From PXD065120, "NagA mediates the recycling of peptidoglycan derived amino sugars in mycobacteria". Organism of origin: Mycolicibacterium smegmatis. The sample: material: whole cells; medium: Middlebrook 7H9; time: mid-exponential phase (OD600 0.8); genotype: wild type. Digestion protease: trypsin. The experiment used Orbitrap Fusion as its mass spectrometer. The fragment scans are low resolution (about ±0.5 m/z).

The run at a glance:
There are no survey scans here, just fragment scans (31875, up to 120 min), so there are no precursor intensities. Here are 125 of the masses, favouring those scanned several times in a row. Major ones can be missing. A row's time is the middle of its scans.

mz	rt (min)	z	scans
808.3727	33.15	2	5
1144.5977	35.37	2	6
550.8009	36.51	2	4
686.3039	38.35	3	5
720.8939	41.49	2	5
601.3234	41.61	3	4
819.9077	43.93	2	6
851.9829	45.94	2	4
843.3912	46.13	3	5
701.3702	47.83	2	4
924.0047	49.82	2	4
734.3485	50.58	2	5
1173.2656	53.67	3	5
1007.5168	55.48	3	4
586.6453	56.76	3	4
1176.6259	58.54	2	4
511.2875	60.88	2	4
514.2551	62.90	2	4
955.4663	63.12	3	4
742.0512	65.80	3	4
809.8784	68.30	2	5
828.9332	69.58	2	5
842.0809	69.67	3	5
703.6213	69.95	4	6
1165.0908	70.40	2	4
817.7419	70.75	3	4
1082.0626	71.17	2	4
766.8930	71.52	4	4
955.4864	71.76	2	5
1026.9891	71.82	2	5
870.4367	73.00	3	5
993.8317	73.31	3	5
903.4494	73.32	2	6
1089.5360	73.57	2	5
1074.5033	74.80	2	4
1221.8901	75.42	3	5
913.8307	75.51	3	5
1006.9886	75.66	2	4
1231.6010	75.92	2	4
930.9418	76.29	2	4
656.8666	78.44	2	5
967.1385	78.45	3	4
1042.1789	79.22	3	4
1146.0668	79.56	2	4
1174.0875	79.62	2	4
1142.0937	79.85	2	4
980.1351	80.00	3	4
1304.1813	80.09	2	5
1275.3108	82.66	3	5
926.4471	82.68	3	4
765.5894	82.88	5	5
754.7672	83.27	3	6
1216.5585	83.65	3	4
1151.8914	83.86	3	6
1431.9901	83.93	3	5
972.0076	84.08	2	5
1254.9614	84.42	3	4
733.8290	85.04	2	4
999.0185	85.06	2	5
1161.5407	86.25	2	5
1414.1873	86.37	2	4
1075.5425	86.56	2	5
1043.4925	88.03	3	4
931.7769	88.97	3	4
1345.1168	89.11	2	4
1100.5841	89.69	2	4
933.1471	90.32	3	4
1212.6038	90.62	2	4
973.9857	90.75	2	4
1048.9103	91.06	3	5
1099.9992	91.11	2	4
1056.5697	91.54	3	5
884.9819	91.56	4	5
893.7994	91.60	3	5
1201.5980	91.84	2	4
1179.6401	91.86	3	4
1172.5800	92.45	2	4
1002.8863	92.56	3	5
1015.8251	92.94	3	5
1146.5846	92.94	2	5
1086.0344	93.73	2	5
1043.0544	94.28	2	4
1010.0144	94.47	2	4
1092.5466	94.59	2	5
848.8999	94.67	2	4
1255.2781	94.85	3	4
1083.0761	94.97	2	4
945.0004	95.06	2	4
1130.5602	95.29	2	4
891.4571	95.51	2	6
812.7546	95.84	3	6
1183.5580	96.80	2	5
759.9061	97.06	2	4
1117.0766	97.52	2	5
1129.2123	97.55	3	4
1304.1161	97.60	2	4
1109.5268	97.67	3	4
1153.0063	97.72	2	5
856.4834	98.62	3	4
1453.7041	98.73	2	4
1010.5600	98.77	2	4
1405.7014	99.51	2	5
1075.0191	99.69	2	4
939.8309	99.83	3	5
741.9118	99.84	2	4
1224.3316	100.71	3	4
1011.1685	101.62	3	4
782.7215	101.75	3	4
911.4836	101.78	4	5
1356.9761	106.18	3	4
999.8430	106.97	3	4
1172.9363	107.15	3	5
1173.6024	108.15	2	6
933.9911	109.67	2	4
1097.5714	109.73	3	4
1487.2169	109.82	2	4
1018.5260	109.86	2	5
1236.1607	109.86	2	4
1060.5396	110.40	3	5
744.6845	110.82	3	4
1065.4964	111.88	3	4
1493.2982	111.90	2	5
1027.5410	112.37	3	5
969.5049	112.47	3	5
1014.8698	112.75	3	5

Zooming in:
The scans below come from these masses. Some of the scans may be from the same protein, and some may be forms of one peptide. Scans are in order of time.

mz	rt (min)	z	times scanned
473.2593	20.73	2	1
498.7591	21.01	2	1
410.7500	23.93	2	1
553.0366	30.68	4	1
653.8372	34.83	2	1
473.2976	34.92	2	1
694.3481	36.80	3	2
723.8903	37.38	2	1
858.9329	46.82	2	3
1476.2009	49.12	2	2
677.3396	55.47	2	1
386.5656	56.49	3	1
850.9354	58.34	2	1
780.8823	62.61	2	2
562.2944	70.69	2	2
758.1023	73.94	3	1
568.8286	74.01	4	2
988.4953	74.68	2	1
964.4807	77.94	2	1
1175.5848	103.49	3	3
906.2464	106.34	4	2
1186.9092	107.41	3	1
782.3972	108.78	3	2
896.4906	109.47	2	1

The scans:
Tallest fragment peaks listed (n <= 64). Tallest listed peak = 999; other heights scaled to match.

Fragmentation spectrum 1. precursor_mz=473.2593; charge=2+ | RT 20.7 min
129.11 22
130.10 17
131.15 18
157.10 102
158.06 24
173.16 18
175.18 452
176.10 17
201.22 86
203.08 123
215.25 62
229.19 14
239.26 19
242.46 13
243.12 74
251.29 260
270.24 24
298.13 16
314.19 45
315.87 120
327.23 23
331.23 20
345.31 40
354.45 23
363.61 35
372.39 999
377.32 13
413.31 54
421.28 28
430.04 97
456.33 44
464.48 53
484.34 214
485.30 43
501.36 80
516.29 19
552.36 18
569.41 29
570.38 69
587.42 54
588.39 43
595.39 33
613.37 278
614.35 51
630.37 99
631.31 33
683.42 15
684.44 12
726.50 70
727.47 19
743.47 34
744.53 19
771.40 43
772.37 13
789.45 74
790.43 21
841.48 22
Peaks accounted for: y6++ 372.39 | y1 175.18 | y5-NH3 613.37 | y4++ 251.29 | y4-NH3 484.34 | b2 203.08 | y5++ 315.87 | y1-H2O 157.10 | y5 630.37 | y7++ 430.04 | y4 501.36 | y6-NH3 726.50 | y3-NH3 413.31 | y5-NH3 M+1 614.35 | y2-NH3 314.19 | y4-NH3 M+1 485.30 | b7 771.40 | y6 743.47 | y5 M+1 631.31 | y7-NH3 841.48 | y2 331.23 | y6-NH3 M+1 727.47 | y6 M+1 744.53 | b7 M+1 772.37
Hits: {"SDIEAVRR": 0.99}
Source protein: Carbamoyl phosphate synthase large chain (carB, A0QWS5)

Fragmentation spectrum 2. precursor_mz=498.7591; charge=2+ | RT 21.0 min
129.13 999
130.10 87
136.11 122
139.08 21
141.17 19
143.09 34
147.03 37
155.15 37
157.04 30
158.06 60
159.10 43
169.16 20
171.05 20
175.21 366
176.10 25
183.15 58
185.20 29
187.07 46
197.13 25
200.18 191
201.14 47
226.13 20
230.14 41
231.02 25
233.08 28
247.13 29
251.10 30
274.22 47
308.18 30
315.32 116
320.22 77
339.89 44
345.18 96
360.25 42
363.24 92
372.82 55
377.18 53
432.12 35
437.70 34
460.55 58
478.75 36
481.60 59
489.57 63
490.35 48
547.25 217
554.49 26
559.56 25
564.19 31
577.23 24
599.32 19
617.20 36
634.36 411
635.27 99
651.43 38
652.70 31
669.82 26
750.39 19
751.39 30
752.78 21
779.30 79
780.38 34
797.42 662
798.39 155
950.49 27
Peaks accounted for: y7 797.42 | y6 634.36 | y1 175.21 | y5 547.25 | b2 200.18 | y7 M+1 798.39 | immonium Y 136.11 | y6 M+1 635.27 | b3-H2O 345.18 | b3 363.24 | b2-NH3 183.15 | y3 377.18 | y5++ 274.22 | y3-NH3 360.25
Hits: {"AKYSGLSDR": 0.99}
Source protein: Carbamoyl phosphate synthase large chain (carB, A0QWS5)

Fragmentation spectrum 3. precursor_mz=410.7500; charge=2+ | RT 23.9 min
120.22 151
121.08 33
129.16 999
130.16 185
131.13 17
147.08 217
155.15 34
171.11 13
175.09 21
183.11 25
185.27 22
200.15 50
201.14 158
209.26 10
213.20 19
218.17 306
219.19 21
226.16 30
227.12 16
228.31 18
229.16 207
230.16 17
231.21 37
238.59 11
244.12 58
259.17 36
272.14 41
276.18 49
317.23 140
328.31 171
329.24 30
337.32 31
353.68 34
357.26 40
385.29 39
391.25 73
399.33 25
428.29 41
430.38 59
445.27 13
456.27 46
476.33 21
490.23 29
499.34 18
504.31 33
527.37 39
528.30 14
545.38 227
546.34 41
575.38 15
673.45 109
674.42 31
Peaks accounted for: y1-H2O 129.16 | y2 218.17 | y5 545.38 | y1 147.08 | y6-H2O++ 328.31 | y2-NH3 201.14 | y3 317.23 | y6 673.45 | b3 391.25 | y4 430.38 | y2-H2O 200.15 | b2 276.18 | y5 M+1 546.34 | y5-H2O 527.37 | b2-NH3 259.17 | b4 504.31 | b6 674.42 | y6++ 337.32 | a4 476.33
Hits: {"FKDIVAK": 0.99}
Source protein: Carbamoyl phosphate synthase large chain (carB, A0QWS5)

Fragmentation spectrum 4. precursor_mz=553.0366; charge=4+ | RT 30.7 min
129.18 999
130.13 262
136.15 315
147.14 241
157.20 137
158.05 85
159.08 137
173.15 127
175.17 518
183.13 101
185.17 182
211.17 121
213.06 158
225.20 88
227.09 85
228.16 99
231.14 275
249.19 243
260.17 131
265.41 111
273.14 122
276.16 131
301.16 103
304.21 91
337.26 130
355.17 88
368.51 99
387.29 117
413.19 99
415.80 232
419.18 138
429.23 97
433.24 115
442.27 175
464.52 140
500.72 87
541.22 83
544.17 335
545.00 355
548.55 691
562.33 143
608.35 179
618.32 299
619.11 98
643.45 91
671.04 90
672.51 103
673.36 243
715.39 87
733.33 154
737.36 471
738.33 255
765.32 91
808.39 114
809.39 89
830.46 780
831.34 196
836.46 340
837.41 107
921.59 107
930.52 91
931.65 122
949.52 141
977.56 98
Peaks accounted for: y1-H2O 129.18 | immonium Y 136.15 | b5 673.36 | y1 147.14 | y2 260.17 | b5++ 337.26 | b3 429.23 | b4-NH3 541.22
Hits: {"KHYEDPSAADPRPSAVEVIK": 0.90}
Source protein: Carbamoyl phosphate synthase large chain (carB, A0QWS5)

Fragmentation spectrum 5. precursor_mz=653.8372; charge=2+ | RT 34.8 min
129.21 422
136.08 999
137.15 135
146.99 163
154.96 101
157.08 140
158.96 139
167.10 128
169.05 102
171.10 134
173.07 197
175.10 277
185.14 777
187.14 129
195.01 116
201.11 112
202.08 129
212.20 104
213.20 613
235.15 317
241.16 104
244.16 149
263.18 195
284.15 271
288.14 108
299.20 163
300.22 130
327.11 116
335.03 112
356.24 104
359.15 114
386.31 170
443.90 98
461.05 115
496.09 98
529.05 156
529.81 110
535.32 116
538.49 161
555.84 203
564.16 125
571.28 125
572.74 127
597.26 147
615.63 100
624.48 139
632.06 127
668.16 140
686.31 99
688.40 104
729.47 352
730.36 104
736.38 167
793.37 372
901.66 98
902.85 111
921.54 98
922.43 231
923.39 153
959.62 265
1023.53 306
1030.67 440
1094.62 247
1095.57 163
Peaks accounted for: a2 185.14 | b2 213.20 | y7 793.37 | y9 1023.53 | y1 175.10 | b3 284.15 | y10 1094.62 | y8 922.43 | y6 736.38 | y10 M+1 1095.57 | y8 M+1 923.39 | y1-H2O 157.08 | y4 564.16 | b6 571.28 | y2 288.14
Hits: {"VLATEGTAEM[Oxidation]LR": 0.99}
Source protein: Carbamoyl phosphate synthase large chain (carB, A0QWS5)

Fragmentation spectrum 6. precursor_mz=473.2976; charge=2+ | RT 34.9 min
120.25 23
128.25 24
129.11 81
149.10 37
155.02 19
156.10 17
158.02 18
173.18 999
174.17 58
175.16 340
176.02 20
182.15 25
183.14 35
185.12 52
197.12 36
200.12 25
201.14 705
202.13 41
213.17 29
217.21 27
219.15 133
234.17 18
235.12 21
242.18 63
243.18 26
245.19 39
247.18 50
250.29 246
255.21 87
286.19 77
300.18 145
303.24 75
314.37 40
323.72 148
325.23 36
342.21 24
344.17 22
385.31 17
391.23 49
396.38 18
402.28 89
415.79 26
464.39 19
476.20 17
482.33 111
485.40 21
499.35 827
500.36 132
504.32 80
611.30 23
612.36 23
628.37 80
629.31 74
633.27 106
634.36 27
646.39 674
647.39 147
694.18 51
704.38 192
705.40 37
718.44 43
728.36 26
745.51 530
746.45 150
Peaks accounted for: a2 173.18 | y4 499.35 | b2 201.14 | y5 646.39 | y6 745.51 | y1 175.16 | y4++ 250.29 | y6 M+1 746.45 | y5++ 323.72 | y5 M+1 647.39 | b3 300.18 | y4 M+1 500.36 | y4-NH3 482.33 | y3 402.28 | y5-H2O 628.37 | y2-NH3 286.19 | y2 303.24 | b2-H2O 183.14
Hits: {"SLVFPVKR": 0.99}
Source protein: Carbamoyl phosphate synthase large chain (carB, A0QWS5)

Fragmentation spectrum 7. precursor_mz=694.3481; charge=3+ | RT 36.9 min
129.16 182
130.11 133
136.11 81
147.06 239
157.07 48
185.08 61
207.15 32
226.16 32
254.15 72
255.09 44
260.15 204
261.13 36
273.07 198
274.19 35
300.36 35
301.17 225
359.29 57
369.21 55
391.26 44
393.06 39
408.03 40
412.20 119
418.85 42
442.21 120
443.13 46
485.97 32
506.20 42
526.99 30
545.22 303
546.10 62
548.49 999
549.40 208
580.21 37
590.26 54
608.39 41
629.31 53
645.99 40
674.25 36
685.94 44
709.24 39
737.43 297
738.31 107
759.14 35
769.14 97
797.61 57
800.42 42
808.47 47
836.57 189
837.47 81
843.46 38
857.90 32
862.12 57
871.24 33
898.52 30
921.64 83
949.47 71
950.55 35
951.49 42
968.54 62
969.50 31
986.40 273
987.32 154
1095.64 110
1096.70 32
Relative to scan 4, the neutral mass is about 128.09 Da lighter. Recurring here: scan 4's y1 and y2. Moved by the same mass: that scan's b3 to 301.17 (b2 here), b5 to 545.22 (b4 here).
Peaks accounted for: y10++ 548.49 | b4 545.22 | b9 986.40 | y1 147.06 | b2 301.17 | y2 260.15 | b4++ or a2 273.07 | y1-H2O 129.16 | b9 M+1 987.32 | b3-H2O 412.20 | y10 1095.64 | y15++ 769.14 | immonium Y 136.11 | b4 M+1 546.10 | b15++ 797.61 | y3 359.29 | b16++ 862.12 | b7 800.42 | y10 M+1 1096.70
Hits: {"HYEDPSAADPRPSAVEVIK": 0.99}
Source protein: Carbamoyl phosphate synthase large chain (carB, A0QWS5)

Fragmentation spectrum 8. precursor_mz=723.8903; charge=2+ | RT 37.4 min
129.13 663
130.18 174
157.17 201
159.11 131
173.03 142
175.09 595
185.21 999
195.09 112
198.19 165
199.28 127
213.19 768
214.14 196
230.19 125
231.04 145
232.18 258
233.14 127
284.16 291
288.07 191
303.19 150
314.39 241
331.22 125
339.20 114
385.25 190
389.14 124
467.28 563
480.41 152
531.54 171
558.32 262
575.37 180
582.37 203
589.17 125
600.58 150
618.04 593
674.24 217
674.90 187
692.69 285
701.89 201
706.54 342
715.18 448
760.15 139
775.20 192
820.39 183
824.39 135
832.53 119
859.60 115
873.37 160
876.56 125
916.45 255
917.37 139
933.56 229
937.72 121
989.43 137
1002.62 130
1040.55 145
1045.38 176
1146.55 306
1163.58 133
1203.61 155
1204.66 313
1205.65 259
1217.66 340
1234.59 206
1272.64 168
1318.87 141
Against scan 5, this peptide measures about 140.11 Da heavier. The peaks in common include scan 5's b2, b3 and y1. Shifted by that mass: scan 5's y6 to 876.56 (y7 here), y7 to 933.56 (y8 here), y9 to 1163.58 (y10 here), y10 to 1234.59 (y11 here).
Peaks accounted for: a2 185.21 | b2 213.19 | y1 175.09 | y11++ 618.04 | y8++ 467.28 | parent-H2O++ 715.18 | y10-NH3 1146.55 | b3 284.16 | y4-NH3 558.32 | y8-NH3 916.45 | y8 933.56 | y12++ 674.24 | y11 1234.59 | y10++ 582.37 | b4 385.25 | y4 575.37 | b12 1272.64 | y8-NH3 M+1 917.37 | y10 1163.58 | y7 876.56 | y2 331.22 | b2-H2O 195.09
Hits: {"VLATEGTAEMLRR": 0.99}
Source protein: Carbamoyl phosphate synthase large chain (carB, A0QWS5)

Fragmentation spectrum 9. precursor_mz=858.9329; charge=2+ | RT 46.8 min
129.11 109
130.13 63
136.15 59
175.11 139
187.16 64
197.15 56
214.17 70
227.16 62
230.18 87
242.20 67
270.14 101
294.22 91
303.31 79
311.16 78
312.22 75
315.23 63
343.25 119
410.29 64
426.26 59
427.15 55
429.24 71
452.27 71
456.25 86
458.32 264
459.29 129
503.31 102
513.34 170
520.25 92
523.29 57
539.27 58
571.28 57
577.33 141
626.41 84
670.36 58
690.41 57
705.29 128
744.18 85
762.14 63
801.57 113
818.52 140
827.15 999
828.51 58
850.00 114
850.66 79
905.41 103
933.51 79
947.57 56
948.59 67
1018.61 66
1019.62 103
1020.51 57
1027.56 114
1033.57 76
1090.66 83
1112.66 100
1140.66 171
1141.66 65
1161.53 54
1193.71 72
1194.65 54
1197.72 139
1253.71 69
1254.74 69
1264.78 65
Peaks accounted for: b11 1140.66 | y5 577.33 | b12 1197.72 | b3 343.25 | parent-H2O++ 850.00 | b10 1027.56 | y1-H2O or a1 129.11 | y4-NH3 or y9++ 503.31 | a11 1112.66 | y4 520.25 | y2 294.22 | b11 M+1 1141.66 | a3 315.23 | a6 571.28 | y6 690.41
Hits: {"RADGAQIDSLLGPEM[Oxidation]K": 0.90, "QISNLQQSISDAEQR": 0.05}
The fragments do not clearly separate these candidates.
Source protein: Carbamoyl phosphate synthase large chain (carB, A0QWS5)

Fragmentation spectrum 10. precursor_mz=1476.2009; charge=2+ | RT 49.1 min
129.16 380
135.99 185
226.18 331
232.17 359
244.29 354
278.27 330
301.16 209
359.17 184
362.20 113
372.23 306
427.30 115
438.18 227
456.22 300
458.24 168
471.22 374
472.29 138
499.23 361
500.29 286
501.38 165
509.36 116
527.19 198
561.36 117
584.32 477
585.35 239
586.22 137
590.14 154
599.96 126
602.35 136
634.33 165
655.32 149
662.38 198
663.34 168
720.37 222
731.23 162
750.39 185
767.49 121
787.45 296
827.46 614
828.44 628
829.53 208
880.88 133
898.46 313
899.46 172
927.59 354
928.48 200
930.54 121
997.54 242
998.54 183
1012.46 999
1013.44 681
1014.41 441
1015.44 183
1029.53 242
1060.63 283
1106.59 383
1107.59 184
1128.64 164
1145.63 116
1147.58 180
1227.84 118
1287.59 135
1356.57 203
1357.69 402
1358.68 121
Peaks accounted for: y7 827.46 | y5-H2O 584.32 | y1-H2O 129.16 | a4 471.22 | b4 499.23 | y2 244.29 | y2-H2O 226.18 | y8 898.46 | y3 372.23 | y9 997.54 | b11 1356.57 | b5 662.38 | immonium Y 135.99 | y9 M+1 998.54 | y8 M+1 899.46 | a5 634.33 | b6-H2O 731.23 | y5 602.35 | y21++ 1145.63 | b3 362.20
Hits: {"TPYHYSSYELDPAAETEVAPQTEKPK": 0.99}
Source protein: Carbamoyl phosphate synthase large chain (carB, A0QWS5)

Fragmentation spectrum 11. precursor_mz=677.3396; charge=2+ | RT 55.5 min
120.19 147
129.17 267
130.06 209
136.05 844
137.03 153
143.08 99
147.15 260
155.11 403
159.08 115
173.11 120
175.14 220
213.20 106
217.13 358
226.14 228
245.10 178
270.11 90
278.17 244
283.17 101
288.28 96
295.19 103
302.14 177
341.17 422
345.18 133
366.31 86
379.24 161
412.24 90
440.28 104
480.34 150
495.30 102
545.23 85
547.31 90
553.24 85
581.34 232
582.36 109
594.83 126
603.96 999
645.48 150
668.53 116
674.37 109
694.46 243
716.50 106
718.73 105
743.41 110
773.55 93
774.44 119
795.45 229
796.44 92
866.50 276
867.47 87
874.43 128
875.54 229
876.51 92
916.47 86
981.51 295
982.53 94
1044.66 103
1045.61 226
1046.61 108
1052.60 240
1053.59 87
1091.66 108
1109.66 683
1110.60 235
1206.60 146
Peaks accounted for: y12++ 603.96 | y11 1109.66 | a2 217.13 | y9 981.51 | y8 866.50 | y1-H2O 129.17 | y1 147.15 | y2 278.17 | y6 694.46 | y10 1052.60 | y11 M+1 1110.60 | y5 581.34 | y7 795.45 | b2 245.10 | b3 302.14 | y3 379.24 | y4 480.34 | y12 1206.60 | a4 345.18 | b9 874.43 | parent-H2O++ 668.53 | y5 M+1 582.36 | y9 M+1 982.53 | b8 773.55 | y7 M+1 796.44 | y8 M+1 867.47 | y10 M+1 1053.59
Hits: {"FPGADATLTTTMK": 0.99}
Source protein: Carbamoyl phosphate synthase large chain (carB, A0QWS5)

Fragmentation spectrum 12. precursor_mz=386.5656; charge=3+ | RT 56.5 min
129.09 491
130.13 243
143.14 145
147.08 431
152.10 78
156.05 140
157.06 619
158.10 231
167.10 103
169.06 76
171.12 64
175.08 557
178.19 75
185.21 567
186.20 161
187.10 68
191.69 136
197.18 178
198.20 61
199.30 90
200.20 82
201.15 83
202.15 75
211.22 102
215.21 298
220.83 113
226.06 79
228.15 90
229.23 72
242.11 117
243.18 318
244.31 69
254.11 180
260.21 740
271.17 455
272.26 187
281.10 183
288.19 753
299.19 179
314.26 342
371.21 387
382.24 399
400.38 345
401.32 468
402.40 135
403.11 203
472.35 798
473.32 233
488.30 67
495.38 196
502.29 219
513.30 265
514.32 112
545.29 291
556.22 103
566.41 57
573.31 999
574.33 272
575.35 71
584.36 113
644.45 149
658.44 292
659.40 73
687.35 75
Peaks accounted for: b5 573.31 | y4 472.35 | y2 or b2 288.19 | a2 260.21 | y1-H2O 157.06 | y1 175.08 | y3 401.32 | b2-NH3 or y2-NH3 271.17 | b5 M+1 574.33 | y4 M+1 473.32 | b3 403.11 | y3 M+1 402.40 | y3++ 201.15 | a4 488.30
Hits: {"MRDLGIAILR": 0.99}
Source protein: Carbamoyl phosphate synthase large chain (carB, A0QWS5)

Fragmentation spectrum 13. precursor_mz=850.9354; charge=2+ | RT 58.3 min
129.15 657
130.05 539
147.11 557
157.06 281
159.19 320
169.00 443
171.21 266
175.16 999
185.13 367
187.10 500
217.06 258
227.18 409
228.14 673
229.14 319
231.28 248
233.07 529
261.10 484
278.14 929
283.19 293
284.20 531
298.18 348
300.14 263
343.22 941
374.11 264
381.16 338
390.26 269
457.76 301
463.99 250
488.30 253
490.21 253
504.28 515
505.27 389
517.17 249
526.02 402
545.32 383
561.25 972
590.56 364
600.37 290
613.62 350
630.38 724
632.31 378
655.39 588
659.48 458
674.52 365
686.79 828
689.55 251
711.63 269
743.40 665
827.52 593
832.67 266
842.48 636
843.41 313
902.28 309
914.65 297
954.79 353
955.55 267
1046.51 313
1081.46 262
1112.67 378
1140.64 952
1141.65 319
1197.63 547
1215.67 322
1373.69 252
Against scan 9, the neutral mass is about 16.00 Da lighter. Recurring here: that scan's b3, b11 and b12. Shifted by that mass: that scan's y2 to 278.14, y4 to 504.28, y5 to 561.25.
Peaks accounted for: y5 561.25 | b11 1140.64 | b3 343.22 | y2 278.14 | b2 228.14 | a1 129.15 | b8 827.52 | y1 147.11 | b12 1197.63 | y4 504.28 | b11 M+1 1141.65 | b9++ 457.76 | y3-NH3 390.26
Hits: {"RADGAQIDSLLGPEMK": 0.99}
Source protein: Carbamoyl phosphate synthase large chain (carB, A0QWS5)

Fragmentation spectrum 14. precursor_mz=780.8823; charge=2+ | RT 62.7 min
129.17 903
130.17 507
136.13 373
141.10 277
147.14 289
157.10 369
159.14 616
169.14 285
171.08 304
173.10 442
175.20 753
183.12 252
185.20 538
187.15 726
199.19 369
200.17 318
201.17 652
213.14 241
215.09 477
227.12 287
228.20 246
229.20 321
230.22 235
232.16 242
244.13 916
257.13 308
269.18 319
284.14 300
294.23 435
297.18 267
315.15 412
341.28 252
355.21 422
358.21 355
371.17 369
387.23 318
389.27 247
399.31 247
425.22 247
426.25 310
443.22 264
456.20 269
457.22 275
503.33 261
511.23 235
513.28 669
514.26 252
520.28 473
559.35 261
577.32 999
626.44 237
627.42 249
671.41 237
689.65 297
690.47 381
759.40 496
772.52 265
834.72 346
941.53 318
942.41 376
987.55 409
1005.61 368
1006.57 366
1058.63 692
Relative to scan 9, this peptide measures about 156.10 Da lighter. Shared peaks include that scan's y2, y4, y5 and y6. Moved by the same mass: scan 9's b3 to 187.15 (b2 here).
Peaks accounted for: y5 577.32 | b3 244.13 | y1-H2O 129.17 | b2 187.15 | a2 159.14 | y4 520.28 | y2 294.23 | b4 315.15 | y6 690.47 | y9 1005.61 | b5-NH3 426.25 | y1 147.14 | b3-NH3 227.12 | b2-H2O 169.14 | b4-H2O 297.18 | b5 443.22 | y9++ or y4-NH3 503.33 | y5-H2O 559.35 | b5-H2O 425.22 | b7 671.41
Hits: {"ADGAQIDSLLGPEM[Oxidation]K": 0.99}
Source protein: Carbamoyl phosphate synthase large chain (carB, A0QWS5)

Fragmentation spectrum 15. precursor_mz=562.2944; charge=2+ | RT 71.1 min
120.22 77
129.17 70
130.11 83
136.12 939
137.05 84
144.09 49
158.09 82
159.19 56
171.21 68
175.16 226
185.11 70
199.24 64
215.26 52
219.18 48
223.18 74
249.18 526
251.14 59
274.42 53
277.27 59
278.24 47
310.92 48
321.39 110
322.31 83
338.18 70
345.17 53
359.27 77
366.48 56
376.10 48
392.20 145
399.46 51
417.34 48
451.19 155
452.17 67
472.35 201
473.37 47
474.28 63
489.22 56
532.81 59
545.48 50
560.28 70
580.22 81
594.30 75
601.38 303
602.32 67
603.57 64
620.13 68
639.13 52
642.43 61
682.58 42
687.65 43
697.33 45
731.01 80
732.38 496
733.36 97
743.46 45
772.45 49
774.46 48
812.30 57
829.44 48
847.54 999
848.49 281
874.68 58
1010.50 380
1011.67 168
Peaks accounted for: y7 847.54 | immonium Y 136.12 | a2 249.18 | y6 732.38 | y8 1010.50 | y5 601.38 | y7 M+1 848.49 | y1 175.16 | y4 472.35 | y8 M+1 1011.67 | b3 392.20 | y6 M+1 733.36 | y1-NH3 158.09 | y3 359.27 | y5 M+1 602.32 | b2 277.27 | y7-H2O 829.44 | y4 M+1 473.37
Hits: {"IYDMELALR": 0.99}
Source protein: Carbamoyl phosphate synthase large chain (carB, A0QWS5)

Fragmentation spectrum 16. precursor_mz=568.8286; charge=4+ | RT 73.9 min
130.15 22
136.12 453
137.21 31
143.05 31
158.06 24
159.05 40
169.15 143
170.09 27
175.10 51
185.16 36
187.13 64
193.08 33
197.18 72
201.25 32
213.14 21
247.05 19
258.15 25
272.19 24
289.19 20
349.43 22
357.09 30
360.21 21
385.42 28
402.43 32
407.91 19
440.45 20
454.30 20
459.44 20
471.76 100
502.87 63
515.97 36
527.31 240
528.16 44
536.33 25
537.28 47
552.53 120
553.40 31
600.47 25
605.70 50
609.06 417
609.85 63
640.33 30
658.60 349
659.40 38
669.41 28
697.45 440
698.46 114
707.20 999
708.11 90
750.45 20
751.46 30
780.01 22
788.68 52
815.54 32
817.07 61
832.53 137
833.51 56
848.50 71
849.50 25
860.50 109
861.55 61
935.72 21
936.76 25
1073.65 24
Peaks accounted for: y13++ 707.20 | immonium Y 136.12 | b7 697.45 | y11++ 609.06 | y12++ 658.60 | b5 527.31 | a8 832.53 | y10++ 552.53 | b7 M+1 698.46 | b8 860.50 | y13+++ 471.76 | y8 848.50 | y15++ 817.07 | b8 M+1 861.55 | y14++ 788.68 | y1 175.10 | b5 M+1 528.16 | y7 751.46 | b6 640.33 | a7 669.41 | y8 M+1 849.50 | y3-NH3 272.19 | y3 289.19
Hits: {"RIAADIGYPVLVRPSYVLGGR": 0.99}
Source protein: Carbamoyl phosphate synthase large chain (carB, A0QWS5)

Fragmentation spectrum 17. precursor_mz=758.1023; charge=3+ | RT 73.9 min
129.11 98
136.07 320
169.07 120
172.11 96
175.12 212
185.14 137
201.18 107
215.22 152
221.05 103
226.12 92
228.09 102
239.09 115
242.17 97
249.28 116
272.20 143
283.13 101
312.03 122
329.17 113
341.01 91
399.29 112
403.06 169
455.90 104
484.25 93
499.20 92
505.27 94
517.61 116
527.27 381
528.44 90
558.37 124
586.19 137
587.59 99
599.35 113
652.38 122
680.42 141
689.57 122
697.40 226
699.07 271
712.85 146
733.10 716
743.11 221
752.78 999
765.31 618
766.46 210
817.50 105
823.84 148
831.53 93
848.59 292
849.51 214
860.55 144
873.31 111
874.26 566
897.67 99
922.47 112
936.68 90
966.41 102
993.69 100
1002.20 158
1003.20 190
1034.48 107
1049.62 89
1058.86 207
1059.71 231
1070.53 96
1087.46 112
Same neutral mass as scan 16, at another charge and at about the same time. The peaks in common include scan 16's b5, b7, b8, y1 and y8.
Peaks accounted for: b5 527.27 | immonium Y 136.07 | y8 848.59 | b7 697.40 | y1 175.12 | y20++ 1058.86 | y19++ 1002.20 | b13++ 712.85 | b8 860.55 | b7-NH3 680.42 | a1 129.11 | a2 242.17 | y5-NH3 484.25 | b5 M+1 528.44 | b20++ or y20-H2O++ 1049.62
Hits: {"RIAADIGYPVLVRPSYVLGGR": 0.99}
Source protein: Carbamoyl phosphate synthase large chain (carB, A0QWS5)

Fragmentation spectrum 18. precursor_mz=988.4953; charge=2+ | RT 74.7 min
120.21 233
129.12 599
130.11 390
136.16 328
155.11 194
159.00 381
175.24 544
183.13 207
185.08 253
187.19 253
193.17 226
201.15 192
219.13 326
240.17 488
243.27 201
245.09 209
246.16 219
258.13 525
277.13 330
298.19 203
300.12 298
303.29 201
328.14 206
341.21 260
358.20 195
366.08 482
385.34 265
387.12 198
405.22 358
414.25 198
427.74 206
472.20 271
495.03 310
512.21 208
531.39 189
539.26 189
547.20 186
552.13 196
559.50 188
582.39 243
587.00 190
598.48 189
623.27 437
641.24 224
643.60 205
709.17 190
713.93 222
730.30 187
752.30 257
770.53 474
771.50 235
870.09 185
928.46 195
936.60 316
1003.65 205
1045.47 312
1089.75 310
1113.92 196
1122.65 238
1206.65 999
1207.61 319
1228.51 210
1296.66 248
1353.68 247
Peaks accounted for: y12 1206.65 | y1-H2O 129.12 | b3 366.08 | b6 770.53 | b5 623.27 | b2 219.13 | y12 M+1 1207.61 | b4 495.03 | b6-H2O 752.30 | y13 1353.68 | b6 M+1 771.50 | b2-H2O 201.15
Hits: {"FAFEKFPGADATLTTTMK": 0.90}
Source protein: Carbamoyl phosphate synthase large chain (carB, A0QWS5)

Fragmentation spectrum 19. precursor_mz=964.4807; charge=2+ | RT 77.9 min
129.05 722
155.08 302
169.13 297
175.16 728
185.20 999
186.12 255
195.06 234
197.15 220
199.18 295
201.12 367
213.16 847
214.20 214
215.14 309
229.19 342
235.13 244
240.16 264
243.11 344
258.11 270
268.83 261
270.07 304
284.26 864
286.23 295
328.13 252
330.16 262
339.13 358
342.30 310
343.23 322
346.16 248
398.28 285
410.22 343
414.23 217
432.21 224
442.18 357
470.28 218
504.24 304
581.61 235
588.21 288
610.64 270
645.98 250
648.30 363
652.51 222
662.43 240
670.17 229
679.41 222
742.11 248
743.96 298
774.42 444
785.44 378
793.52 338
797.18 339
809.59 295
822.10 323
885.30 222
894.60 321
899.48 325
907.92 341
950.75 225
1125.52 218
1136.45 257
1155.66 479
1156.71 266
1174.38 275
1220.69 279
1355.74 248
Peaks accounted for: y1 175.16 | y10 1155.66 | y7 785.44 | y6 648.30 | b5 442.18 | y14++ 793.52 | y15++ 822.10 | b4 343.23 | b2-H2O 155.08 | y13++ 743.96 | b3 286.23 | a3 258.11 | y10 M+1 1156.71 | y12 1355.74 | y4 432.21 | b11-H2O 1125.52 | a5 414.23
Hits: {"GDIGVMSLQELHSELGSR": 0.99}
Source protein: Carbamoyl phosphate synthase large chain (carB, A0QWS5)

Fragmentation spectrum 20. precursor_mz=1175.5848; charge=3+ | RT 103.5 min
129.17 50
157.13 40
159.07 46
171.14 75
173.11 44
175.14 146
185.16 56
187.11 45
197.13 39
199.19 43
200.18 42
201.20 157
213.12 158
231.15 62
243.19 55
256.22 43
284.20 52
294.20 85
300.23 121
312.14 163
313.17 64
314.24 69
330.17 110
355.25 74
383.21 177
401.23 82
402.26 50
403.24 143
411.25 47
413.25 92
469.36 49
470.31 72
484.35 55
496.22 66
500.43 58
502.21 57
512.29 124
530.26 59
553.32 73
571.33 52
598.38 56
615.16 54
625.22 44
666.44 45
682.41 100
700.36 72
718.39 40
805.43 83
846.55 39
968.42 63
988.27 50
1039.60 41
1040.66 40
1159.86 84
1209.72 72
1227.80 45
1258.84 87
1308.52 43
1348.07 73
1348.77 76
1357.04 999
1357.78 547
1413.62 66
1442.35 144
Peaks accounted for: y26++ 1357.04 | b4-H2O 383.21 | b3-H2O 312.14 | b2-H2O 213.12 | b4++ 201.20 | y1 175.14 | y3 403.24 | b5-H2O 512.29 | b3 330.17 | b13++ or b7-H2O 682.41 | y24++ 1258.84 | y22++ 1159.86 | y7 805.43 | b4 401.23 | y8 968.42 | b2 231.15 | b5 530.26 | y9 1039.60 | y6 718.39 | y1-H2O 157.13
Hits: {"ETVAELGLPVVVRPSFTMGGLGSGMAYSAEDVER": 0.99}
Source protein: Carbamoyl phosphate synthase large chain (carB, A0QWS5)

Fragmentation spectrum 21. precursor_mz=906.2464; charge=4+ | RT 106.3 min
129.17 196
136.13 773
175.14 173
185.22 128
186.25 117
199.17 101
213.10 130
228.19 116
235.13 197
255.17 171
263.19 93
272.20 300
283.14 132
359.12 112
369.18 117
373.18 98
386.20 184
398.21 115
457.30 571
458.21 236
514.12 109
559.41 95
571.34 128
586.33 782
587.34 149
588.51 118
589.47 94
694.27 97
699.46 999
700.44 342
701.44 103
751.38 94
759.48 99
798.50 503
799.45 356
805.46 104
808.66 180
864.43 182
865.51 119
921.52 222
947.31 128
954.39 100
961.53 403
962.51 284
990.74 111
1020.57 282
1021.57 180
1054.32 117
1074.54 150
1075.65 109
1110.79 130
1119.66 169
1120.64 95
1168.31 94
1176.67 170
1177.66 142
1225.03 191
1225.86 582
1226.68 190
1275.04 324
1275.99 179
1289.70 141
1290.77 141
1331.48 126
Peaks accounted for: y6 699.46 | y5 586.33 | immonium Y 136.13 | y4 457.30 | y7 798.50 | y8 961.53 | y6 M+1 700.44 | b25++ 1275.04 | y2 272.20 | y8 M+1 962.51 | b11 1020.57 | y4 M+1 458.21 | b10 921.52 | y3 386.20 | b9 864.43 | b11 M+1 1021.57 | b17++ 808.66 | y1 175.14 | y2-NH3 255.17 | b13 1176.67 | b12 1119.66 | y9 1074.54 | y5 M+1 587.34 | b13 M+1 1177.66 | b14 M+1 1290.77 | b14 1289.70 | y19++ 1110.79 | b26++ 1331.48 | b9 M+1 865.51 | y3-NH3 369.18 | y9 M+1 1075.65 | b19++ 954.39 | b4 373.18 | b7 694.27 | b12 M+1 1120.64 | b8 751.38
Hits: {"ATEAIAHGIGVVGLLNVQYALKDDVLYVLEANPR": 0.99}
Source protein: Carbamoyl phosphate synthase large chain (carB, A0QWS5)

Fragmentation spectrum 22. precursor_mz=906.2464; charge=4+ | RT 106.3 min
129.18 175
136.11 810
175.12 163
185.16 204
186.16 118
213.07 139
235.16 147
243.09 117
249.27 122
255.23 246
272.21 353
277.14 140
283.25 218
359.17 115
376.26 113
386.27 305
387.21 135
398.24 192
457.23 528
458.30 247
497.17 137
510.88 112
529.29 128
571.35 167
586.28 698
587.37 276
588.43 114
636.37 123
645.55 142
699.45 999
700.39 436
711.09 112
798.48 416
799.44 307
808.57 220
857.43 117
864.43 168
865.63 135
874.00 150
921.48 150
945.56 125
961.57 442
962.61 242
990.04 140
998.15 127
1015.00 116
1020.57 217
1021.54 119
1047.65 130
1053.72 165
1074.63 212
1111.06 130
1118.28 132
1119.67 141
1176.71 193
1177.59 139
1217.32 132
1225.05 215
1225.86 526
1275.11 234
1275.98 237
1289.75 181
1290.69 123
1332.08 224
Same precursor as scan 21 and at about the same time. The peaks in common include that scan's y2, y3, y4, y5, y6, y7, y8 and y9.
Peaks accounted for: y6 699.45 | immonium Y 136.11 | y5 586.28 | y4 457.23 | y8 961.57 | y6 M+1 700.39 | y7 798.48 | y2 272.21 | y3 386.27 | y5 M+1 587.37 | y8 M+1 962.61 | b17++ 808.57 | b11 1020.57 | b24++ 1225.05 | y9 1074.63 | b13 1176.71 | b14 1289.75 | b9 864.43 | y18++ 1053.72 | y1 175.12 | b10 921.48 | b14++ 645.55 | b12 1119.67 | b20++ 990.04 | b13 M+1 1177.59 | a6 529.29 | b14 M+1 1290.69 | b11 M+1 1021.54 | b8++ 376.26 | b11++ 510.88
Hits: {"ATEAIAHGIGVVGLLNVQYALKDDVLYVLEANPR": 0.99}
Source protein: Carbamoyl phosphate synthase large chain (carB, A0QWS5)

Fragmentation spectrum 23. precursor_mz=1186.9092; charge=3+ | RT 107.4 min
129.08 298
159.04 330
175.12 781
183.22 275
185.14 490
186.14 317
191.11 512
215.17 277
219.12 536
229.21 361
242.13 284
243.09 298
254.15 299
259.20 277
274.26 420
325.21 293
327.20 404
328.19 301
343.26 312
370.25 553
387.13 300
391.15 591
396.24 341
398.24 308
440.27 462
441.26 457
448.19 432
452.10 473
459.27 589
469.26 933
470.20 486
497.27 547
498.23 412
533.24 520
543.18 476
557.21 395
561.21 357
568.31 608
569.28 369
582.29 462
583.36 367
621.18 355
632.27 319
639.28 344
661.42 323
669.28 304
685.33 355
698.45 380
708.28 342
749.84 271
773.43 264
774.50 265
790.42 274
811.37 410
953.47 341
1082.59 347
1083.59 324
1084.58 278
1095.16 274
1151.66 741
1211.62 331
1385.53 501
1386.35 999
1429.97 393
Peaks accounted for: y1 175.12 | b4 391.15 | b2 219.12 | a2 191.11 | y23++ or b26++ 1385.53 | b5 448.19 | b6 561.21 | y8 1082.59 | y7 953.47 | immonium W 159.04 | y5 661.42 | b7 632.27 | y6 or b9 790.42 | y6-NH3 773.43
Hits: {"M[Oxidation]AGDGLAASPSANVLIEESIYGWKEYELELMR": 0.90}
Source protein: Carbamoyl phosphate synthase large chain (carB, A0QWS5)

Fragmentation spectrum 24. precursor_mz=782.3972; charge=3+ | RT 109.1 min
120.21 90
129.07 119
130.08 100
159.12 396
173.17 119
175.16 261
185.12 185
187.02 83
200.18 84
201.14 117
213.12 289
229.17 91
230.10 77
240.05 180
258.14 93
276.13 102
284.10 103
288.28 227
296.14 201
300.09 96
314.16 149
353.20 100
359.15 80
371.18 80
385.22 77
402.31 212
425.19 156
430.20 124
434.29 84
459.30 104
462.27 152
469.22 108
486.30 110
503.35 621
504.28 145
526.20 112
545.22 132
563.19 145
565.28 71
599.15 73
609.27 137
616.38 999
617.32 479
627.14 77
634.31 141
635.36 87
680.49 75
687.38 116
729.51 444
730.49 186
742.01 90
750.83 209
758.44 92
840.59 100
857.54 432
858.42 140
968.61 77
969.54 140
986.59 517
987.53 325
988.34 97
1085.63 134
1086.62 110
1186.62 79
Peaks accounted for: y5 616.38 | y4 503.35 | y8 986.59 | y5 M+1 617.32 | y6 729.51 | y7 857.54 | immonium W 159.12 | y8 M+1 987.53 | y1 175.16 | y2 288.28 | y3 402.31 | y6 M+1 730.49 | b4 462.27 | b5 563.19 | y4 M+1 504.28 | b6 634.31 | y7 M+1 858.42 | y8-NH3 969.54 | y9 1085.63 | b5-H2O 545.22 | b2 129.07 | y4-NH3 486.30 | y9 M+1 1086.62 | b3 276.13 | b3-H2O 258.14 | immonium F 120.21 | a4 434.29 | y10 1186.62 | y3-NH3 385.22 | y8-H2O 968.61 | b13++ 680.49
Hits: {"AGFWTAPDPDTTVEQLLTNLR": 0.99}
Source protein: Carbamoyl phosphate synthase large chain (carB, A0QWS5)

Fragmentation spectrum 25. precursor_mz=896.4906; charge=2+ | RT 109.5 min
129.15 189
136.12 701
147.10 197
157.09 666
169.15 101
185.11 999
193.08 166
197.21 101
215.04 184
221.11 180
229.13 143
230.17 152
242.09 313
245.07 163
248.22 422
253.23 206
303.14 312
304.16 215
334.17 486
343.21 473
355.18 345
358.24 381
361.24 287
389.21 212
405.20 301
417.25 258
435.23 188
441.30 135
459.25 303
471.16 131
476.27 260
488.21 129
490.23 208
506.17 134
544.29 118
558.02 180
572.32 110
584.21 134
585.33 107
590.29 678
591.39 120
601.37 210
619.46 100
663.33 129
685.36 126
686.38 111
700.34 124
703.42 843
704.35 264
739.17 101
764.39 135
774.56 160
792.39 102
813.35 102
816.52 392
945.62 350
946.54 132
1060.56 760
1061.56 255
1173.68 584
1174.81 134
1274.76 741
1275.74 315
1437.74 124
Peaks accounted for: b2 185.11 | y6 703.42 | y9 1060.56 | y11 1274.76 | immonium Y 136.12 | y5 590.29 | a2 157.09 | y10 1173.68 | y3-H2O 343.21 | y2 248.22 | y7 816.52 | y8 945.62 | b4 355.18 | y11 M+1 1275.74 | y4-NH3 459.25 | y3 361.24 | y6 M+1 704.35 | y4 476.27 | y9 M+1 1061.56 | b6-H2O 601.37 | a5 490.23 | y1 147.10 | y1-H2O 129.15 | y2-H2O 230.17 | y10 M+1 1174.81 | y8 M+1 946.54 | y6-H2O 685.36 | y12 1437.74 | y5-H2O 572.32 | b6 619.46
Hits: {"LAIGYTLDEILNDITK": 0.99}
Source protein: Carbamoyl phosphate synthase large chain (carB, A0QWS5)

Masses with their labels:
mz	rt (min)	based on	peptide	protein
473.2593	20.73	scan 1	SDIEAVRR	carB
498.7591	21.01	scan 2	AKYSGLSDR	carB
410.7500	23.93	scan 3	FKDIVAK	carB
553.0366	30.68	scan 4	KHYEDPSAADPRPSAVEVIK	carB
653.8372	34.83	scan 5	VLATEGTAEM[Oxidation]LR	carB
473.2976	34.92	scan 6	SLVFPVKR	carB
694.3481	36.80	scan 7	HYEDPSAADPRPSAVEVIK	carB
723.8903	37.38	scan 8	VLATEGTAEMLRR	carB
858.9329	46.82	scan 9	RADGAQIDSLLGPEM[Oxidation]K	carB
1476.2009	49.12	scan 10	TPYHYSSYELDPAAETEVAPQTEKPK	carB
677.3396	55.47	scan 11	FPGADATLTTTMK	carB
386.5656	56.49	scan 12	MRDLGIAILR	carB
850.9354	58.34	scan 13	RADGAQIDSLLGPEMK	carB
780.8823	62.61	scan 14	ADGAQIDSLLGPEM[Oxidation]K	carB
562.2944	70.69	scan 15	IYDMELALR	carB
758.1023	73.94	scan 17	RIAADIGYPVLVRPSYVLGGR	carB
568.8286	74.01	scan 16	RIAADIGYPVLVRPSYVLGGR	carB
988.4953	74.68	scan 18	FAFEKFPGADATLTTTMK	carB
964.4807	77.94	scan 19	GDIGVMSLQELHSELGSR	carB
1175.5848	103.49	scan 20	ETVAELGLPVVVRPSFTMGGLGSGMAYSAEDVER	carB
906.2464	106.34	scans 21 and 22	ATEAIAHGIGVVGLLNVQYALKDDVLYVLEANPR	carB
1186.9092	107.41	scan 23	M[Oxidation]AGDGLAASPSANVLIEESIYGWKEYELELMR	carB
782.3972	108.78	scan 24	AGFWTAPDPDTTVEQLLTNLR	carB
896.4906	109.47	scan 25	LAIGYTLDEILNDITK	carB

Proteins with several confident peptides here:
- Scans 1, 2, 3, 4, 5, 6, 7, 8, 9, 10, 11, 12, 13, 14, 15, 16, 17, 18, 19, 20, 21, 22, 23, 24 and 25: 22 peptides of Carbamoyl phosphate synthase large chain (carB, A0QWS5). These scans cover residues 137-143, 162-227, 269-278, 331-346, 366-383, 411-431, 438-446, 492-500, 542-567, 717-737, 818-859, 926-941, 985-992, 1000-1012, 1022-1041 and 1096-1113 of its 1115 residues.